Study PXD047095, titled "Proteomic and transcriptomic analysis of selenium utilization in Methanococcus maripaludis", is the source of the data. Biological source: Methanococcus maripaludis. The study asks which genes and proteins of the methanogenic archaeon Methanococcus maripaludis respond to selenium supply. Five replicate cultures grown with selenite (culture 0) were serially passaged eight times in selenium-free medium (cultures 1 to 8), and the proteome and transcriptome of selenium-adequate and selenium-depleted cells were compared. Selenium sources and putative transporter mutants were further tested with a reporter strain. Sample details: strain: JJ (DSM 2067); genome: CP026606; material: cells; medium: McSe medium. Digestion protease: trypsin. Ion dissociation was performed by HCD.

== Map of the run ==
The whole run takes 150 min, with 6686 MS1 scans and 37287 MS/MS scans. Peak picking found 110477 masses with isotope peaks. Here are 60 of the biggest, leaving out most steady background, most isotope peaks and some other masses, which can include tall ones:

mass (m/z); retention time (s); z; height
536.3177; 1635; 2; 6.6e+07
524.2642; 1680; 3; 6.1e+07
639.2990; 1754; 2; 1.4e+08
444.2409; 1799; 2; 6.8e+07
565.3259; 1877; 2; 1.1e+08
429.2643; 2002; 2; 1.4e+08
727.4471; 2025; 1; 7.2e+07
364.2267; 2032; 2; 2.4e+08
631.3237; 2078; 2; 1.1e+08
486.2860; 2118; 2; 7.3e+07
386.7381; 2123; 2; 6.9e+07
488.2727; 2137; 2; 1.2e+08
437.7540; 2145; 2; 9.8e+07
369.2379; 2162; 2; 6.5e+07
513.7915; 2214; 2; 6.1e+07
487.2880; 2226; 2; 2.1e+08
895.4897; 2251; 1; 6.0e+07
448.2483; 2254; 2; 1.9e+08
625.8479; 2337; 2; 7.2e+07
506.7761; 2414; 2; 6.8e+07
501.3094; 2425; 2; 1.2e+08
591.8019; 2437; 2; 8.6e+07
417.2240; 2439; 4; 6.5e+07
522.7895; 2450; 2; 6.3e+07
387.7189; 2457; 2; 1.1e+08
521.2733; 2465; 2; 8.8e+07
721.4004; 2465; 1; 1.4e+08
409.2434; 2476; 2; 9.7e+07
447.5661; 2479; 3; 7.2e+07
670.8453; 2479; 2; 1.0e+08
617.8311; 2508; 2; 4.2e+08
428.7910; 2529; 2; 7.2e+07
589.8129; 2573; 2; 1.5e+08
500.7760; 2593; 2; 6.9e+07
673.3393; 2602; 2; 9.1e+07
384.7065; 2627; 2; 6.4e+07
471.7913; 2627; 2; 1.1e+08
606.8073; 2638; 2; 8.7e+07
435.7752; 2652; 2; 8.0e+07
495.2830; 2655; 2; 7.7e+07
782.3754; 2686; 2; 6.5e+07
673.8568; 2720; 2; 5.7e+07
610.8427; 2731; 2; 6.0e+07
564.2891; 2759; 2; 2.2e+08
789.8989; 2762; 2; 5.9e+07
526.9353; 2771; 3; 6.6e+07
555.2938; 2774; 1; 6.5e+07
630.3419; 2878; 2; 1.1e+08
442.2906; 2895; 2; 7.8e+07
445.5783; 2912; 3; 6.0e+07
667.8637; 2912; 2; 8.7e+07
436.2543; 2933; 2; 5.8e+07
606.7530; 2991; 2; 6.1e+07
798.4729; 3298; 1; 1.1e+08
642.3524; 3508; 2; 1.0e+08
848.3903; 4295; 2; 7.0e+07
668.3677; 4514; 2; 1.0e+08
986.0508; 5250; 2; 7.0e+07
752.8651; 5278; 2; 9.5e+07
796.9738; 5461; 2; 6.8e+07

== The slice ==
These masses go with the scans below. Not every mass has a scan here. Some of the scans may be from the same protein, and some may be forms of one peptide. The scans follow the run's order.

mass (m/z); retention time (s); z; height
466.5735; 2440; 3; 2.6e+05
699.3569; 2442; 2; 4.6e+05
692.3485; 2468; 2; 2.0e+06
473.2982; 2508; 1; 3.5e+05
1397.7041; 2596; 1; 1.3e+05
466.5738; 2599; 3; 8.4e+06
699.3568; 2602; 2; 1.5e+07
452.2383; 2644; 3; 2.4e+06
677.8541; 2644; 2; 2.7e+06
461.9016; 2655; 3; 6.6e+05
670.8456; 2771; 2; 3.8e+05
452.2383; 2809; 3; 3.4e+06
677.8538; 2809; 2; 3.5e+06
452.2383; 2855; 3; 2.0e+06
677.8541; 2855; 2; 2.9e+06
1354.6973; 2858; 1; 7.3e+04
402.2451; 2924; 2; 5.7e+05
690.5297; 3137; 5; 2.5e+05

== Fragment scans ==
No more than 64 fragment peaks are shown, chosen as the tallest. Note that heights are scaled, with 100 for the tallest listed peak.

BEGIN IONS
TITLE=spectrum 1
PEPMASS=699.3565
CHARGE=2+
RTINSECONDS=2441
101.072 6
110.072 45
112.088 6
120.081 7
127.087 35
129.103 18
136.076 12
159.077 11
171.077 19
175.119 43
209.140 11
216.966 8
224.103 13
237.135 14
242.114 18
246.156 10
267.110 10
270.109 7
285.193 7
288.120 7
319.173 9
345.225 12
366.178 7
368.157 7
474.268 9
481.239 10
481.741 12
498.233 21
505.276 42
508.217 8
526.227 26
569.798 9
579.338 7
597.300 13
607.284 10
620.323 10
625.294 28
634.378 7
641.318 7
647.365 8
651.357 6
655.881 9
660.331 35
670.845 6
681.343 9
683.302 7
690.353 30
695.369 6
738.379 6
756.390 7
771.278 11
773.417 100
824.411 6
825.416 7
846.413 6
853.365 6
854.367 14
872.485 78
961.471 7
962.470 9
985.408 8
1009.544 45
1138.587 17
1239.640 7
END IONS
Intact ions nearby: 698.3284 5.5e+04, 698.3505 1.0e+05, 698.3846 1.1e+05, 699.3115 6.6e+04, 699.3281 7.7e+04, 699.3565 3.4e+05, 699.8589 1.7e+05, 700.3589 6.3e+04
Peak labels: 110.072: imm. H | 112.088: imm. R-NH3 | 159.077: b2+ | 175.119: y1+ | 209.140: int. HV-CO | 237.135: int. HV | 242.114: b3-H2O+ | 246.156: y2+ | 267.110: int. EH | 345.225: y3+ | 366.178: int. EHV | 368.157: int. TEH | 474.268: y4+ | 498.233: a5+ | 505.276: y8++ | 508.217: b5-H2O+ | 526.227: b5+ | 569.798: y9++ | 597.300: a6+ | 607.284: b6-H2O+ | 620.323: y10++ | 625.294: b6+ | 660.331: y5+ | 670.845: y11++ | 690.353: precursor-H2O++ | 738.379: b7+ | 756.390: y6-NH3+ | 773.417: y6+ | 872.485: y7+ | 1009.544: y8+ | 1138.587: y9+ | 1239.640: y10+
Potential peptides: {"GTTEHVIE[Carbamidomethyl]EVAR": "probable"}
From: Thermosome subunit (groL, A0A2L1CBG1)

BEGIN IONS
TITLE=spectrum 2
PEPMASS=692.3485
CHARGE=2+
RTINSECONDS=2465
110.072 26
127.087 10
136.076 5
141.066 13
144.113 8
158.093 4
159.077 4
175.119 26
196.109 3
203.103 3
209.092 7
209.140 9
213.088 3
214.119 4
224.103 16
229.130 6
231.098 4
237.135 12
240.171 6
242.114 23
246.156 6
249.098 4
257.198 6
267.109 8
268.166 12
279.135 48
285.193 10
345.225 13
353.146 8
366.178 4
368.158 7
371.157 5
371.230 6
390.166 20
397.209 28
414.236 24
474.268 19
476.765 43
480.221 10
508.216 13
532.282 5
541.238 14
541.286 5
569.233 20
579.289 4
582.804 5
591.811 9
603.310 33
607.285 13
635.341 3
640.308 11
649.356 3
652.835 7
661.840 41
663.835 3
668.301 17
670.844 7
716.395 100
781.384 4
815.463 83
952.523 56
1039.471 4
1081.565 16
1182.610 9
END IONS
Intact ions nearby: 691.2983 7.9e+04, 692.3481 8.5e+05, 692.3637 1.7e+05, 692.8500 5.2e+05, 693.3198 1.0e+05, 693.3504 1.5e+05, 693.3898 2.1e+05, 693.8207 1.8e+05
Compared with scan 1, this peptide measures about 14.02 Da lighter. The peaks in common include that scan's y1+, y2+, y3+ and y4+.
Peak labels: 110.072: imm. H | 158.093: y1-NH3+ | 175.119: y1+ | 203.103: int. TT | 209.140: int. HV-CO | 213.088: int. TE-H2O | 229.130: y2-NH3+ | 231.098: int. TE | 237.135: int. HV | 246.156: y2+ | 249.098: int. EH-H2O | 267.109: int. EH | 345.225: y3+ | 366.178: int. EHV | 368.158: int. TEH | 474.268: y4+ | 476.765: y8++ | 532.282: y9-H2O++ | 541.238: a5+ | 541.286: y9++ | 569.233: b5+ | 582.804: y10-H2O++ | 591.811: y10++ | 603.310: y5+ | 640.308: a6+ | 668.301: b6+ | 716.395: y6+ | 781.384: b7+ | 815.463: y7+ | 952.523: y8+ | 1039.471: b9+ | 1081.565: y9+ | 1182.610: y10+
Potential peptides: {"[Carbamyl]-GTTEHVIEEVAR": "likely"}
From: Thermosome subunit (groL, A0A2L1CBG1), if the peptide is right

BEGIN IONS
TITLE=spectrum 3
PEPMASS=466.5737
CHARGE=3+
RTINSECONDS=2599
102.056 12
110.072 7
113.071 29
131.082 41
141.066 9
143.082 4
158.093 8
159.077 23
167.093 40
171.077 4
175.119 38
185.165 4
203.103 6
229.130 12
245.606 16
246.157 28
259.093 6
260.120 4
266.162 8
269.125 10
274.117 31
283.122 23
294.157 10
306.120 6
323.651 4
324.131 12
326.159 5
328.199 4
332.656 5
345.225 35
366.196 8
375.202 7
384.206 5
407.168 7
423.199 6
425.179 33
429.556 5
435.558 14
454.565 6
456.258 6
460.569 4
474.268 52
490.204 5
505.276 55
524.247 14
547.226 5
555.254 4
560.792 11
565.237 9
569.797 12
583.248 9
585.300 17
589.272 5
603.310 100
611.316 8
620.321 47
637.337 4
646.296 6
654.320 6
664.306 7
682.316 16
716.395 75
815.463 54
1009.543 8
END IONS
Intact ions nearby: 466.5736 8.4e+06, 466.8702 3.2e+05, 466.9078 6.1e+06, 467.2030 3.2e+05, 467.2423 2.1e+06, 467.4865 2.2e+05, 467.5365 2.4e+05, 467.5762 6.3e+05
The same neutral mass as scan 1, at another charge, but 3 min later. A modification may sit on another residue here, which would move the fragments between the two sites. The peaks in common include scan 1's y1+, y2+, y3+, y4+, y8+, y8++, y9++ and y10++.
Peak labels: 102.056: imm. E | 110.072: imm. H | 131.082: a2+ | 141.066: b2-H2O+ | 158.093: y1-NH3+ | 159.077: b2+ | 175.119: y1+ | 203.103: int. TT | 229.130: y2-NH3+ | 246.157: y2+ | 259.093: int. EE | 266.162: int. H[Carbamidomethyl]V-CO | 283.122: b5-H2O++ | 294.157: int. H[Carbamidomethyl]V | 306.120: int. EH[Carbamidomethyl]-H2O | 324.131: int. EH[Carbamidomethyl] | 328.199: y3-NH3+ | 332.656: b6-H2O++ | 345.225: y3+ | 407.168: int. TEH[Carbamidomethyl]-H2O | 423.199: int. EH[Carbamidomethyl]V | 425.179: int. TEH[Carbamidomethyl] | 456.258: y4-H2O+ | 460.569: precursor-H2O+++ | 474.268: y4+ | 505.276: y8++ | 524.247: int. TEH[Carbamidomethyl]V | 555.254: a5+ | 560.792: y9-H2O++ | 565.237: b5-H2O+ | 569.797: y9++ | 583.248: b5+ | 585.300: y5-H2O+ | 603.310: y5+ | 611.316: y10-H2O++ | 620.321: y10++ | 654.320: a6+ | 664.306: b6-H2O+ | 682.316: b6+ | 716.395: y6+ | 815.463: y7+ | 1009.543: y8+
Potential peptides: {"GTTEH[Carbamidomethyl]VIEEVAR": "probable"}
From: Thermosome subunit (groL, A0A2L1CBG1)

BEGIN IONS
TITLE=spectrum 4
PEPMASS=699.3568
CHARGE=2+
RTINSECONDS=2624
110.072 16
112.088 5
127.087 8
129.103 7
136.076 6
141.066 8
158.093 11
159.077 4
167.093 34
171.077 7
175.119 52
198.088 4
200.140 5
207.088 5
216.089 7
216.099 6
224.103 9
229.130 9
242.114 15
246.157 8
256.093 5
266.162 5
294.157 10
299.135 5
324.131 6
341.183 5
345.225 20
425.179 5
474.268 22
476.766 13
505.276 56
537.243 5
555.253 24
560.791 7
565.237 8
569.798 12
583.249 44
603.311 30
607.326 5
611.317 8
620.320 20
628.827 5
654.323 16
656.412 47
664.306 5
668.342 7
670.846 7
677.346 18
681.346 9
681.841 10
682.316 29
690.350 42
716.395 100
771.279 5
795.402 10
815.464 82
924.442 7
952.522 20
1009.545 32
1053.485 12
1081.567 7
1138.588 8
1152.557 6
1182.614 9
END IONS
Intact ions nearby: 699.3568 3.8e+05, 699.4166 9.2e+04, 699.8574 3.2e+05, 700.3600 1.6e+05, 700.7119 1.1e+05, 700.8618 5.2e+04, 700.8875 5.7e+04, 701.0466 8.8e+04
Same neutral mass as scan 3, in a different charge state and at about the same time. Shared peaks include that scan's y4+, y5+, y6+, y7+, y8+, y8++, y9++ and y10++.
Peak labels: 110.072: imm. H | 112.088: imm. R-NH3 | 141.066: b2-H2O+ | 158.093: y1-NH3+ | 159.077: b2+ | 175.119: y1+ | 229.130: y2-NH3+ | 242.114: b3-H2O+ | 246.157: y2+ | 266.162: int. H[Carbamidomethyl]V-CO | 294.157: int. H[Carbamidomethyl]V | 324.131: int. EH[Carbamidomethyl] | 345.225: y3+ | 425.179: int. TEH[Carbamidomethyl] | 474.268: y4+ | 505.276: y8++ | 555.253: a5+ | 560.791: y9-H2O++ | 565.237: b5-H2O+ | 569.798: y9++ | 583.249: b5+ | 603.311: y5+ | 611.317: y10-H2O++ | 620.320: y10++ | 654.323: a6+ | 664.306: b6-H2O+ | 670.846: y11++ | 682.316: b6+ | 690.350: precursor-H2O++ | 716.395: y6+ | 795.402: b7+ | 815.464: y7+ | 924.442: b8+ | 1009.545: y8+ | 1053.485: b9+ | 1138.588: y9+ | 1152.557: b10+
Potential peptides: {"GTTEH[Carbamidomethyl]VIEEVAR": "possible", "GTTE[Carbamidomethyl]HVIEEVAR": "unlikely"}
From: Thermosome subunit (groL, A0A2L1CBG1), if the peptide is right

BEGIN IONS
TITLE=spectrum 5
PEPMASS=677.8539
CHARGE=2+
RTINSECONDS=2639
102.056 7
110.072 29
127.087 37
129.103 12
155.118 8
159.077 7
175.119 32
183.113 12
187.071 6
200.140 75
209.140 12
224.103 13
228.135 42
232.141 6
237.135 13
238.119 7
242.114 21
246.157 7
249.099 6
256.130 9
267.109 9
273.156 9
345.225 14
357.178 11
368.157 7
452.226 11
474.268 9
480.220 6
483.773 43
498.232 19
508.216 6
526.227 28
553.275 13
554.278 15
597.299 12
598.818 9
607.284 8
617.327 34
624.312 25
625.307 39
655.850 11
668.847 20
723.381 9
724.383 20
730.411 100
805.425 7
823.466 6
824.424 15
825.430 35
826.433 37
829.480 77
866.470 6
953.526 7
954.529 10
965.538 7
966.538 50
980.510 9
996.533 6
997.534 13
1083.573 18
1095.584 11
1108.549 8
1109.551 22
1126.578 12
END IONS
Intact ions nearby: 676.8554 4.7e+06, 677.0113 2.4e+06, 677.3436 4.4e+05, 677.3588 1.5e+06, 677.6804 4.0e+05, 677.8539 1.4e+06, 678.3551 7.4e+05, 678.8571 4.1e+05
Relative to scan 1, this peptide measures about 43.01 Da lighter. The peaks in common include scan 1's b2+, b5+, y1+, y2+, y3+ and y4+. Shifted by that mass, divided by the ion's charge: scan 1's y5+ to 617.327, y6+ to 730.411, y7+ to 829.480, y8+ to 966.538, y8++ to 483.773.
Peak labels: 102.056: imm. E | 110.072: imm. H | 159.077: b2+ | 175.119: y1+ | 209.140: int. HV-CO | 237.135: int. HV | 242.114: b3-H2O+ | 246.157: y2+ | 249.099: int. EH-H2O | 267.109: int. EH | 345.225: y3+ | 368.157: int. TEH | 474.268: y4+ | 483.773: y8++ | 498.232: a5+ | 508.216: b5-H2O+ | 526.227: b5+ | 598.818: y10++ | 607.284: b6-H2O+ | 617.327: y5+ | 668.847: precursor-H2O++ | 730.411: y6+ | 829.480: y7+ | 966.538: y8+ | 1095.584: y9+ | 1109.551: b10+
Potential peptides: {"GTTEHVIE[Methyl]EVAR": "probable"}
From: Thermosome subunit (groL, A0A2L1CBG1)

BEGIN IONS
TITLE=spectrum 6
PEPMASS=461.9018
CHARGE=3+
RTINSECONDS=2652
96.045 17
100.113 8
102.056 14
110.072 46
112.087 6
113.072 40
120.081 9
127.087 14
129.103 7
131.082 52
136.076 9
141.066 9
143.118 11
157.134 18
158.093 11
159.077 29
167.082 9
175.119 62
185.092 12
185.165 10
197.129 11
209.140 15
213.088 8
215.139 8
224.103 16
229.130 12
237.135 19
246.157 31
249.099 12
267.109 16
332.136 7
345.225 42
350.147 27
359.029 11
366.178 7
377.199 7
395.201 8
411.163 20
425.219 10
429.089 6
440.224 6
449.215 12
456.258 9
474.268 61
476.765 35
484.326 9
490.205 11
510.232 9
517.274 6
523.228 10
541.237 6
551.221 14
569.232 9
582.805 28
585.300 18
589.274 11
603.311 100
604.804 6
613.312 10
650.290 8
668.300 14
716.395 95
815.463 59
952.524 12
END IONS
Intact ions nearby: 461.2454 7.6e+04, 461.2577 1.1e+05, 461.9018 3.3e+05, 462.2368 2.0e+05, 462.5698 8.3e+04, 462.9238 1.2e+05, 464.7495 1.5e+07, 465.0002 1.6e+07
Peak labels: -
Potential peptides: not identified

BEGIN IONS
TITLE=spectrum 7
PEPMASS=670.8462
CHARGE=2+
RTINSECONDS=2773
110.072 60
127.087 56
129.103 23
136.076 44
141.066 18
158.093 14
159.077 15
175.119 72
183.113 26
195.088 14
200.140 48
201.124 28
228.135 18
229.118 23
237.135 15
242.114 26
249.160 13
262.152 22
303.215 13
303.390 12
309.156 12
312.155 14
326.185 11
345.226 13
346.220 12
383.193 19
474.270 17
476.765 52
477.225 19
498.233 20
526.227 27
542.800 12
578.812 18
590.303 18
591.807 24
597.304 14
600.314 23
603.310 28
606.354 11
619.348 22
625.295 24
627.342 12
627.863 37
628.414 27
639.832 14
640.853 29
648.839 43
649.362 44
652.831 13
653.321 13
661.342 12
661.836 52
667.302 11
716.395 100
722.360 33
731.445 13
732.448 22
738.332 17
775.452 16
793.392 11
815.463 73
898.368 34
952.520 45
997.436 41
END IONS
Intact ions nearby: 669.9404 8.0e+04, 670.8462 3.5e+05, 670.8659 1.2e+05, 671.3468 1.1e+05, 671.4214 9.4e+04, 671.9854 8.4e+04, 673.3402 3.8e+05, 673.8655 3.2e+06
Compared with scan 1, the neutral mass is about 57.02 Da lighter. Shared peaks include that scan's b2+, b5+, b6+, y1+, y3+ and y4+. Moved by the same mass, divided by the ion's charge: that scan's y5+ to 603.310, y6+ to 716.395, y7+ to 815.463, y8+ to 952.520, y8++ to 476.765.
Peak labels: 110.072: imm. H | 141.066: b2-H2O+ | 158.093: y1-NH3+ | 159.077: b2+ | 175.119: y1+ | 242.114: b3-H2O+ | 345.226: y3+ | 474.270: y4+ | 476.765: y8++ | 498.233: a5+ | 526.227: b5+ | 591.807: y10++ | 597.304: a6+ | 603.310: y5+ | 625.295: b6+ | 661.836: precursor-H2O++ | 716.395: y6+ | 815.463: y7+ | 952.520: y8+
Potential peptides: {"GTTEHVIEEVAR": "confident"}
From: Thermosome subunit (groL, A0A2L1CBG1)

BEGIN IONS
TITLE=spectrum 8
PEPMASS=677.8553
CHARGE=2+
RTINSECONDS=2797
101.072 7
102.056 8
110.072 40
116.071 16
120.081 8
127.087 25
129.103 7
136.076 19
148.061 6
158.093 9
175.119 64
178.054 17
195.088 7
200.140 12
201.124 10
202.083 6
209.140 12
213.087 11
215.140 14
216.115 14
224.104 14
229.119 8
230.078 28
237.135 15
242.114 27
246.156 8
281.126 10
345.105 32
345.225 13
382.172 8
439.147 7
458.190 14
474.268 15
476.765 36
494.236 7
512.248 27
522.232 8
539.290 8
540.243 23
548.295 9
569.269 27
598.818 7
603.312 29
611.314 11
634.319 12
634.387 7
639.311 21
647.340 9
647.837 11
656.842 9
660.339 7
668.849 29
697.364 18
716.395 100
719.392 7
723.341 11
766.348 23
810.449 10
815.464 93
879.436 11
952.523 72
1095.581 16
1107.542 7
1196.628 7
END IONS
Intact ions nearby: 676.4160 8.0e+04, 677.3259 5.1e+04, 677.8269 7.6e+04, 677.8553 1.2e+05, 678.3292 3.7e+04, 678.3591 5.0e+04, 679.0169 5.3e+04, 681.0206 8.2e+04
The same precursor as scan 5, but 3 min later. A modification may sit on another residue here, which would move the fragments between the two sites. Shared peaks include scan 5's y1+, y2+, y3+, y4+, y9+ and y10++.
Peak labels: 102.056: imm. E | 110.072: imm. H | 158.093: y1-NH3+ | 175.119: y1+ | 201.124: int. EV-CO | 209.140: int. HV-CO | 229.119: int. EV | 237.135: int. HV | 242.114: b3-H2O+ | 246.156: y2+ | 281.126: int. E[Methyl]H | 345.225: y3+ | 382.172: int. TE[Methyl]H | 474.268: y4+ | 476.765: y8++ | 512.248: a5+ | 522.232: b5-H2O+ | 539.290: y9-H2O++ | 540.243: b5+ | 548.295: y9++ | 598.818: y10++ | 603.312: y5+ | 611.314: a6+ | 639.311: b6+ | 668.849: precursor-H2O++ | 716.395: y6+ | 815.464: y7+ | 952.523: y8+ | 1095.581: y9+ | 1196.628: y10+
Potential peptides: {"GTTE[Methyl]HVIEEVAR": "probable"}
From: Thermosome subunit (groL, A0A2L1CBG1)

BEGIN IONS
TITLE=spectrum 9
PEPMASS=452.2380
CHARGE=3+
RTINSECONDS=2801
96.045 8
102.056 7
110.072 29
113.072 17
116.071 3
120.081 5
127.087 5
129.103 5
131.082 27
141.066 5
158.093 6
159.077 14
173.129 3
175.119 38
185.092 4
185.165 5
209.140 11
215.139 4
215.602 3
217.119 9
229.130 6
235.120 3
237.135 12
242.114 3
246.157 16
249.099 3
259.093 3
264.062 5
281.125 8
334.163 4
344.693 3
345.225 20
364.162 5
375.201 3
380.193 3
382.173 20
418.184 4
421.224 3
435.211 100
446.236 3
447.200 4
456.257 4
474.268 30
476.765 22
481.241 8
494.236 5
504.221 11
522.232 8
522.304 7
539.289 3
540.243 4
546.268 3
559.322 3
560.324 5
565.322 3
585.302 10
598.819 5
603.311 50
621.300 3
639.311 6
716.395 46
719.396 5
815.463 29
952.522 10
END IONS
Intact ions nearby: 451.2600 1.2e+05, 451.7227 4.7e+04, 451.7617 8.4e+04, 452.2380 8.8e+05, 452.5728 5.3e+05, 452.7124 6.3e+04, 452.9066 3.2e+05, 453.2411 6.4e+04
Same neutral mass as scan 5, at another charge, but 3 min later. A modification may sit on another residue here, which would move the fragments between the two sites. The peaks in common include that scan's b2+, y1+, y2+, y3+, y4+ and y10++.
Peak labels: 102.056: imm. E | 110.072: imm. H | 131.082: a2+ | 141.066: b2-H2O+ | 158.093: y1-NH3+ | 159.077: b2+ | 175.119: y1+ | 209.140: int. HV-CO | 229.130: y2-NH3+ | 237.135: int. HV | 242.114: b3-H2O+ | 246.157: y2+ | 259.093: int. EE | 281.125: int. E[Methyl]H | 345.225: y3+ | 364.162: int. TE[Methyl]H-H2O | 380.193: int. E[Methyl]HV | 382.173: int. TE[Methyl]H | 446.236: precursor-H2O+++ | 456.257: y4-H2O+ | 474.268: y4+ | 476.765: y8++ | 481.241: int. TE[Methyl]HV | 522.232: b5-H2O+ | 539.289: y9-H2O++ | 540.243: b5+ | 546.268: b10-H2O++ | 585.302: y5-H2O+ | 598.819: y10++ | 603.311: y5+ | 621.300: b6-H2O+ | 639.311: b6+ | 716.395: y6+ | 815.463: y7+ | 952.522: y8+
Potential peptides: {"GTTE[Methyl]HVIEEVAR": "probable"}
From: Thermosome subunit (groL, A0A2L1CBG1)

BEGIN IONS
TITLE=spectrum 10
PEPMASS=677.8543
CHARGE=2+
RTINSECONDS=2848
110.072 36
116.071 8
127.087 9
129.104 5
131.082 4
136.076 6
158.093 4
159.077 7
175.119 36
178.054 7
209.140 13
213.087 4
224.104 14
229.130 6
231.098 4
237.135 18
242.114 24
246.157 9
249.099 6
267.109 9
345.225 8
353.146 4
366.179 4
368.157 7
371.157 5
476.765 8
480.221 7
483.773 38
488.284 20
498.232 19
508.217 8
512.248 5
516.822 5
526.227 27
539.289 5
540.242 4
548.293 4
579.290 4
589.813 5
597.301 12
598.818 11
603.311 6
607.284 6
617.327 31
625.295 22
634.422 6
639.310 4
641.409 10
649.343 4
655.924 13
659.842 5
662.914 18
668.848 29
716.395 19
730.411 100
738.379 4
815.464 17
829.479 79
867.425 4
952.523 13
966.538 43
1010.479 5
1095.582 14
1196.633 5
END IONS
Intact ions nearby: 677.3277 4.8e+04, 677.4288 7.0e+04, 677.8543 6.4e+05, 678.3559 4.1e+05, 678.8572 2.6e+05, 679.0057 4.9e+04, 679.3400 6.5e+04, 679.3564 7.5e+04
The same precursor as scan 5, but 3 min later. A modification may sit on another residue here, which would move the fragments between the two sites. Recurring here: that scan's y3+, y5+, y6+, y7+, y8+, y8++, y9+ and y10++.
Peak labels: 110.072: imm. H | 131.082: a2+ | 158.093: y1-NH3+ | 159.077: b2+ | 175.119: y1+ | 209.140: int. HV-CO | 213.087: int. TE-H2O | 229.130: y2-NH3+ | 231.098: int. TE | 237.135: int. HV | 242.114: b3-H2O+ | 246.157: y2+ | 249.099: int. EH-H2O | 267.109: int. EH | 345.225: y3+ | 366.179: int. EHV | 368.157: int. TEH | 371.157: b4-H2O+ | 483.773: y8++ | 488.284: y4+ | 498.232: a5+ | 508.217: b5-H2O+ | 526.227: b5+ | 539.289: y9-H2O++ | 548.293: y9++ | 589.813: y10-H2O++ | 597.301: a6+ | 598.818: y10++ | 607.284: b6-H2O+ | 617.327: y5+ | 625.295: b6+ | 649.343: y11++ | 668.848: precursor-H2O++ | 730.411: y6+ | 738.379: b7+ | 829.479: y7+ | 867.425: b8+ | 966.538: y8+ | 1010.479: b9+ | 1095.582: y9+ | 1196.633: y10+
Potential peptides: {"GTTEHVIEE[Methyl]VAR": "probable"}
From: Thermosome subunit (groL, A0A2L1CBG1)

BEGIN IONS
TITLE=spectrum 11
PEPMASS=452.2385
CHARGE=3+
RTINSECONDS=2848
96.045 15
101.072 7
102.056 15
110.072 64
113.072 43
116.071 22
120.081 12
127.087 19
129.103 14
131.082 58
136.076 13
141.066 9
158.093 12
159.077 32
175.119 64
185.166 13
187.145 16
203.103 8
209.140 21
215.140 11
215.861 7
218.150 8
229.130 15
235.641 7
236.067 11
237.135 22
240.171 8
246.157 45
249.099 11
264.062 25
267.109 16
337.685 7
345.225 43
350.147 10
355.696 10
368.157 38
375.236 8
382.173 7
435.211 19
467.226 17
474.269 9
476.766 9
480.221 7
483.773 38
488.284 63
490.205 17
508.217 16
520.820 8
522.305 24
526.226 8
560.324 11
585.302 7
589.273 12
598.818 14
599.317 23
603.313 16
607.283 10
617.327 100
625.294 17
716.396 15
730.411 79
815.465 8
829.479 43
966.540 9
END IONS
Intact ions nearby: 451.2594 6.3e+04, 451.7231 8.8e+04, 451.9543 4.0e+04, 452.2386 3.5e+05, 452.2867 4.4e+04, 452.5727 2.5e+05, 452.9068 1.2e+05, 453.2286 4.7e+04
Same neutral mass as scan 10, at another charge and at about the same time. Recurring here: scan 10's y3+, y4+, y5+, y6+, y7+, y8+, y8++ and y10++.
Peak labels: 102.056: imm. E | 110.072: imm. H | 131.082: a2+ | 141.066: b2-H2O+ | 158.093: y1-NH3+ | 159.077: b2+ | 175.119: y1+ | 203.103: int. TT | 209.140: int. HV-CO | 229.130: y2-NH3+ | 235.641: y4-H2O++ | 237.135: int. HV | 246.157: y2+ | 249.099: int. EH-H2O | 267.109: int. EH | 345.225: y3+ | 350.147: int. TEH-H2O | 368.157: int. TEH | 467.226: int. TEHV | 483.773: y8++ | 488.284: y4+ | 508.217: b5-H2O+ | 526.226: b5+ | 598.818: y10++ | 599.317: y5-H2O+ | 607.283: b6-H2O+ | 617.327: y5+ | 625.294: b6+ | 730.411: y6+ | 829.479: y7+ | 966.540: y8+
Potential peptides: {"GTTEHVIEE[Methyl]VAR": "likely", "GTTEHVIE[Methyl]EVAR": "unlikely"}
From: Thermosome subunit (groL, A0A2L1CBG1)

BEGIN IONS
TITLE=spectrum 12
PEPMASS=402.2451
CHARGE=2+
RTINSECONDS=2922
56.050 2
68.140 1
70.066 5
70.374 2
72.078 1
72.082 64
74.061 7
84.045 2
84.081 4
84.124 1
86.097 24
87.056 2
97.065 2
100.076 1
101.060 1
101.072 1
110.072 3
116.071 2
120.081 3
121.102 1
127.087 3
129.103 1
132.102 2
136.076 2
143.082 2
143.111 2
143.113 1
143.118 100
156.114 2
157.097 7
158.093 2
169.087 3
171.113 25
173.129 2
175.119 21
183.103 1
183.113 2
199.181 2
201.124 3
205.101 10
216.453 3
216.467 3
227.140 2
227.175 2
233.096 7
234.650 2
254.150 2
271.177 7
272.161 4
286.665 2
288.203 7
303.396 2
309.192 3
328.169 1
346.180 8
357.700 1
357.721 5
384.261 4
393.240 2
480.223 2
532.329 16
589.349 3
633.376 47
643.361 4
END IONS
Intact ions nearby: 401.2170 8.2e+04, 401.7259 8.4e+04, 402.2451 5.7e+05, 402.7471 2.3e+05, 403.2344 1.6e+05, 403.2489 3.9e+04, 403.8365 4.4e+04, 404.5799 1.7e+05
Peak labels: 72.082: imm. V | 74.061: imm. T | 86.097: imm. L/I | 143.118: a2+ | 158.093: y1-NH3+ | 171.113: b2+ | 173.129: int. VT-CO | 175.119: y1+ | 183.113: int. VT-H2O | 199.181: int. LI-CO | 201.124: int. VT | 205.101: int. TM-CO | 227.175: int. LI | 233.096: int. TM | 254.150: b3-H2O+ | 271.177: y2-NH3+ | 272.161: b3+ | 288.203: y2+ | 328.169: int. TML-H2O | 346.180: int. TML | 357.721: y6-H2O++ | 384.261: y3-NH3+ | 393.240: precursor-H2O++ | 532.329: y4+ | 633.376: y5+
Potential peptides: {"AVTMLIR": "likely"}
From: Thermosome subunit (groL, A0A2L1CBG1), if the peptide is right

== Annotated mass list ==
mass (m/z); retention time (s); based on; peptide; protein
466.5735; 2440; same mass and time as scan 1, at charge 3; GTTEHVIE[Carbamidomethyl]EVAR; groL
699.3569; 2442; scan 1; GTTEHVIE[Carbamidomethyl]EVAR; groL
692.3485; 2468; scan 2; [Carbamyl]-GTTEHVIEEVAR (uncertain); groL, if the peptide is right
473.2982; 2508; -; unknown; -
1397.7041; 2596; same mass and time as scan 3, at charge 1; GTTEH[Carbamidomethyl]VIEEVAR; groL
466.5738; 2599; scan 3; GTTEH[Carbamidomethyl]VIEEVAR; groL
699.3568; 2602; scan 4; GTTEH[Carbamidomethyl]VIEEVAR (uncertain); groL, if the peptide is right
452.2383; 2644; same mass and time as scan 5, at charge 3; GTTEHVIE[Methyl]EVAR; groL
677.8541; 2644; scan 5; GTTEHVIE[Methyl]EVAR; groL
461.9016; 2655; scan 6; unknown; -
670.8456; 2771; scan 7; GTTEHVIEEVAR; groL
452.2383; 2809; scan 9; GTTE[Methyl]HVIEEVAR; groL
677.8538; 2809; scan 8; GTTE[Methyl]HVIEEVAR; groL
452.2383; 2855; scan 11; GTTEHVIEE[Methyl]VAR (site uncertain); groL
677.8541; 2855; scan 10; GTTEHVIEE[Methyl]VAR; groL
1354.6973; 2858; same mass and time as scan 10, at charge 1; GTTEHVIEE[Methyl]VAR; groL
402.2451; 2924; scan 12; AVTMLIR (uncertain); groL, if the peptide is right
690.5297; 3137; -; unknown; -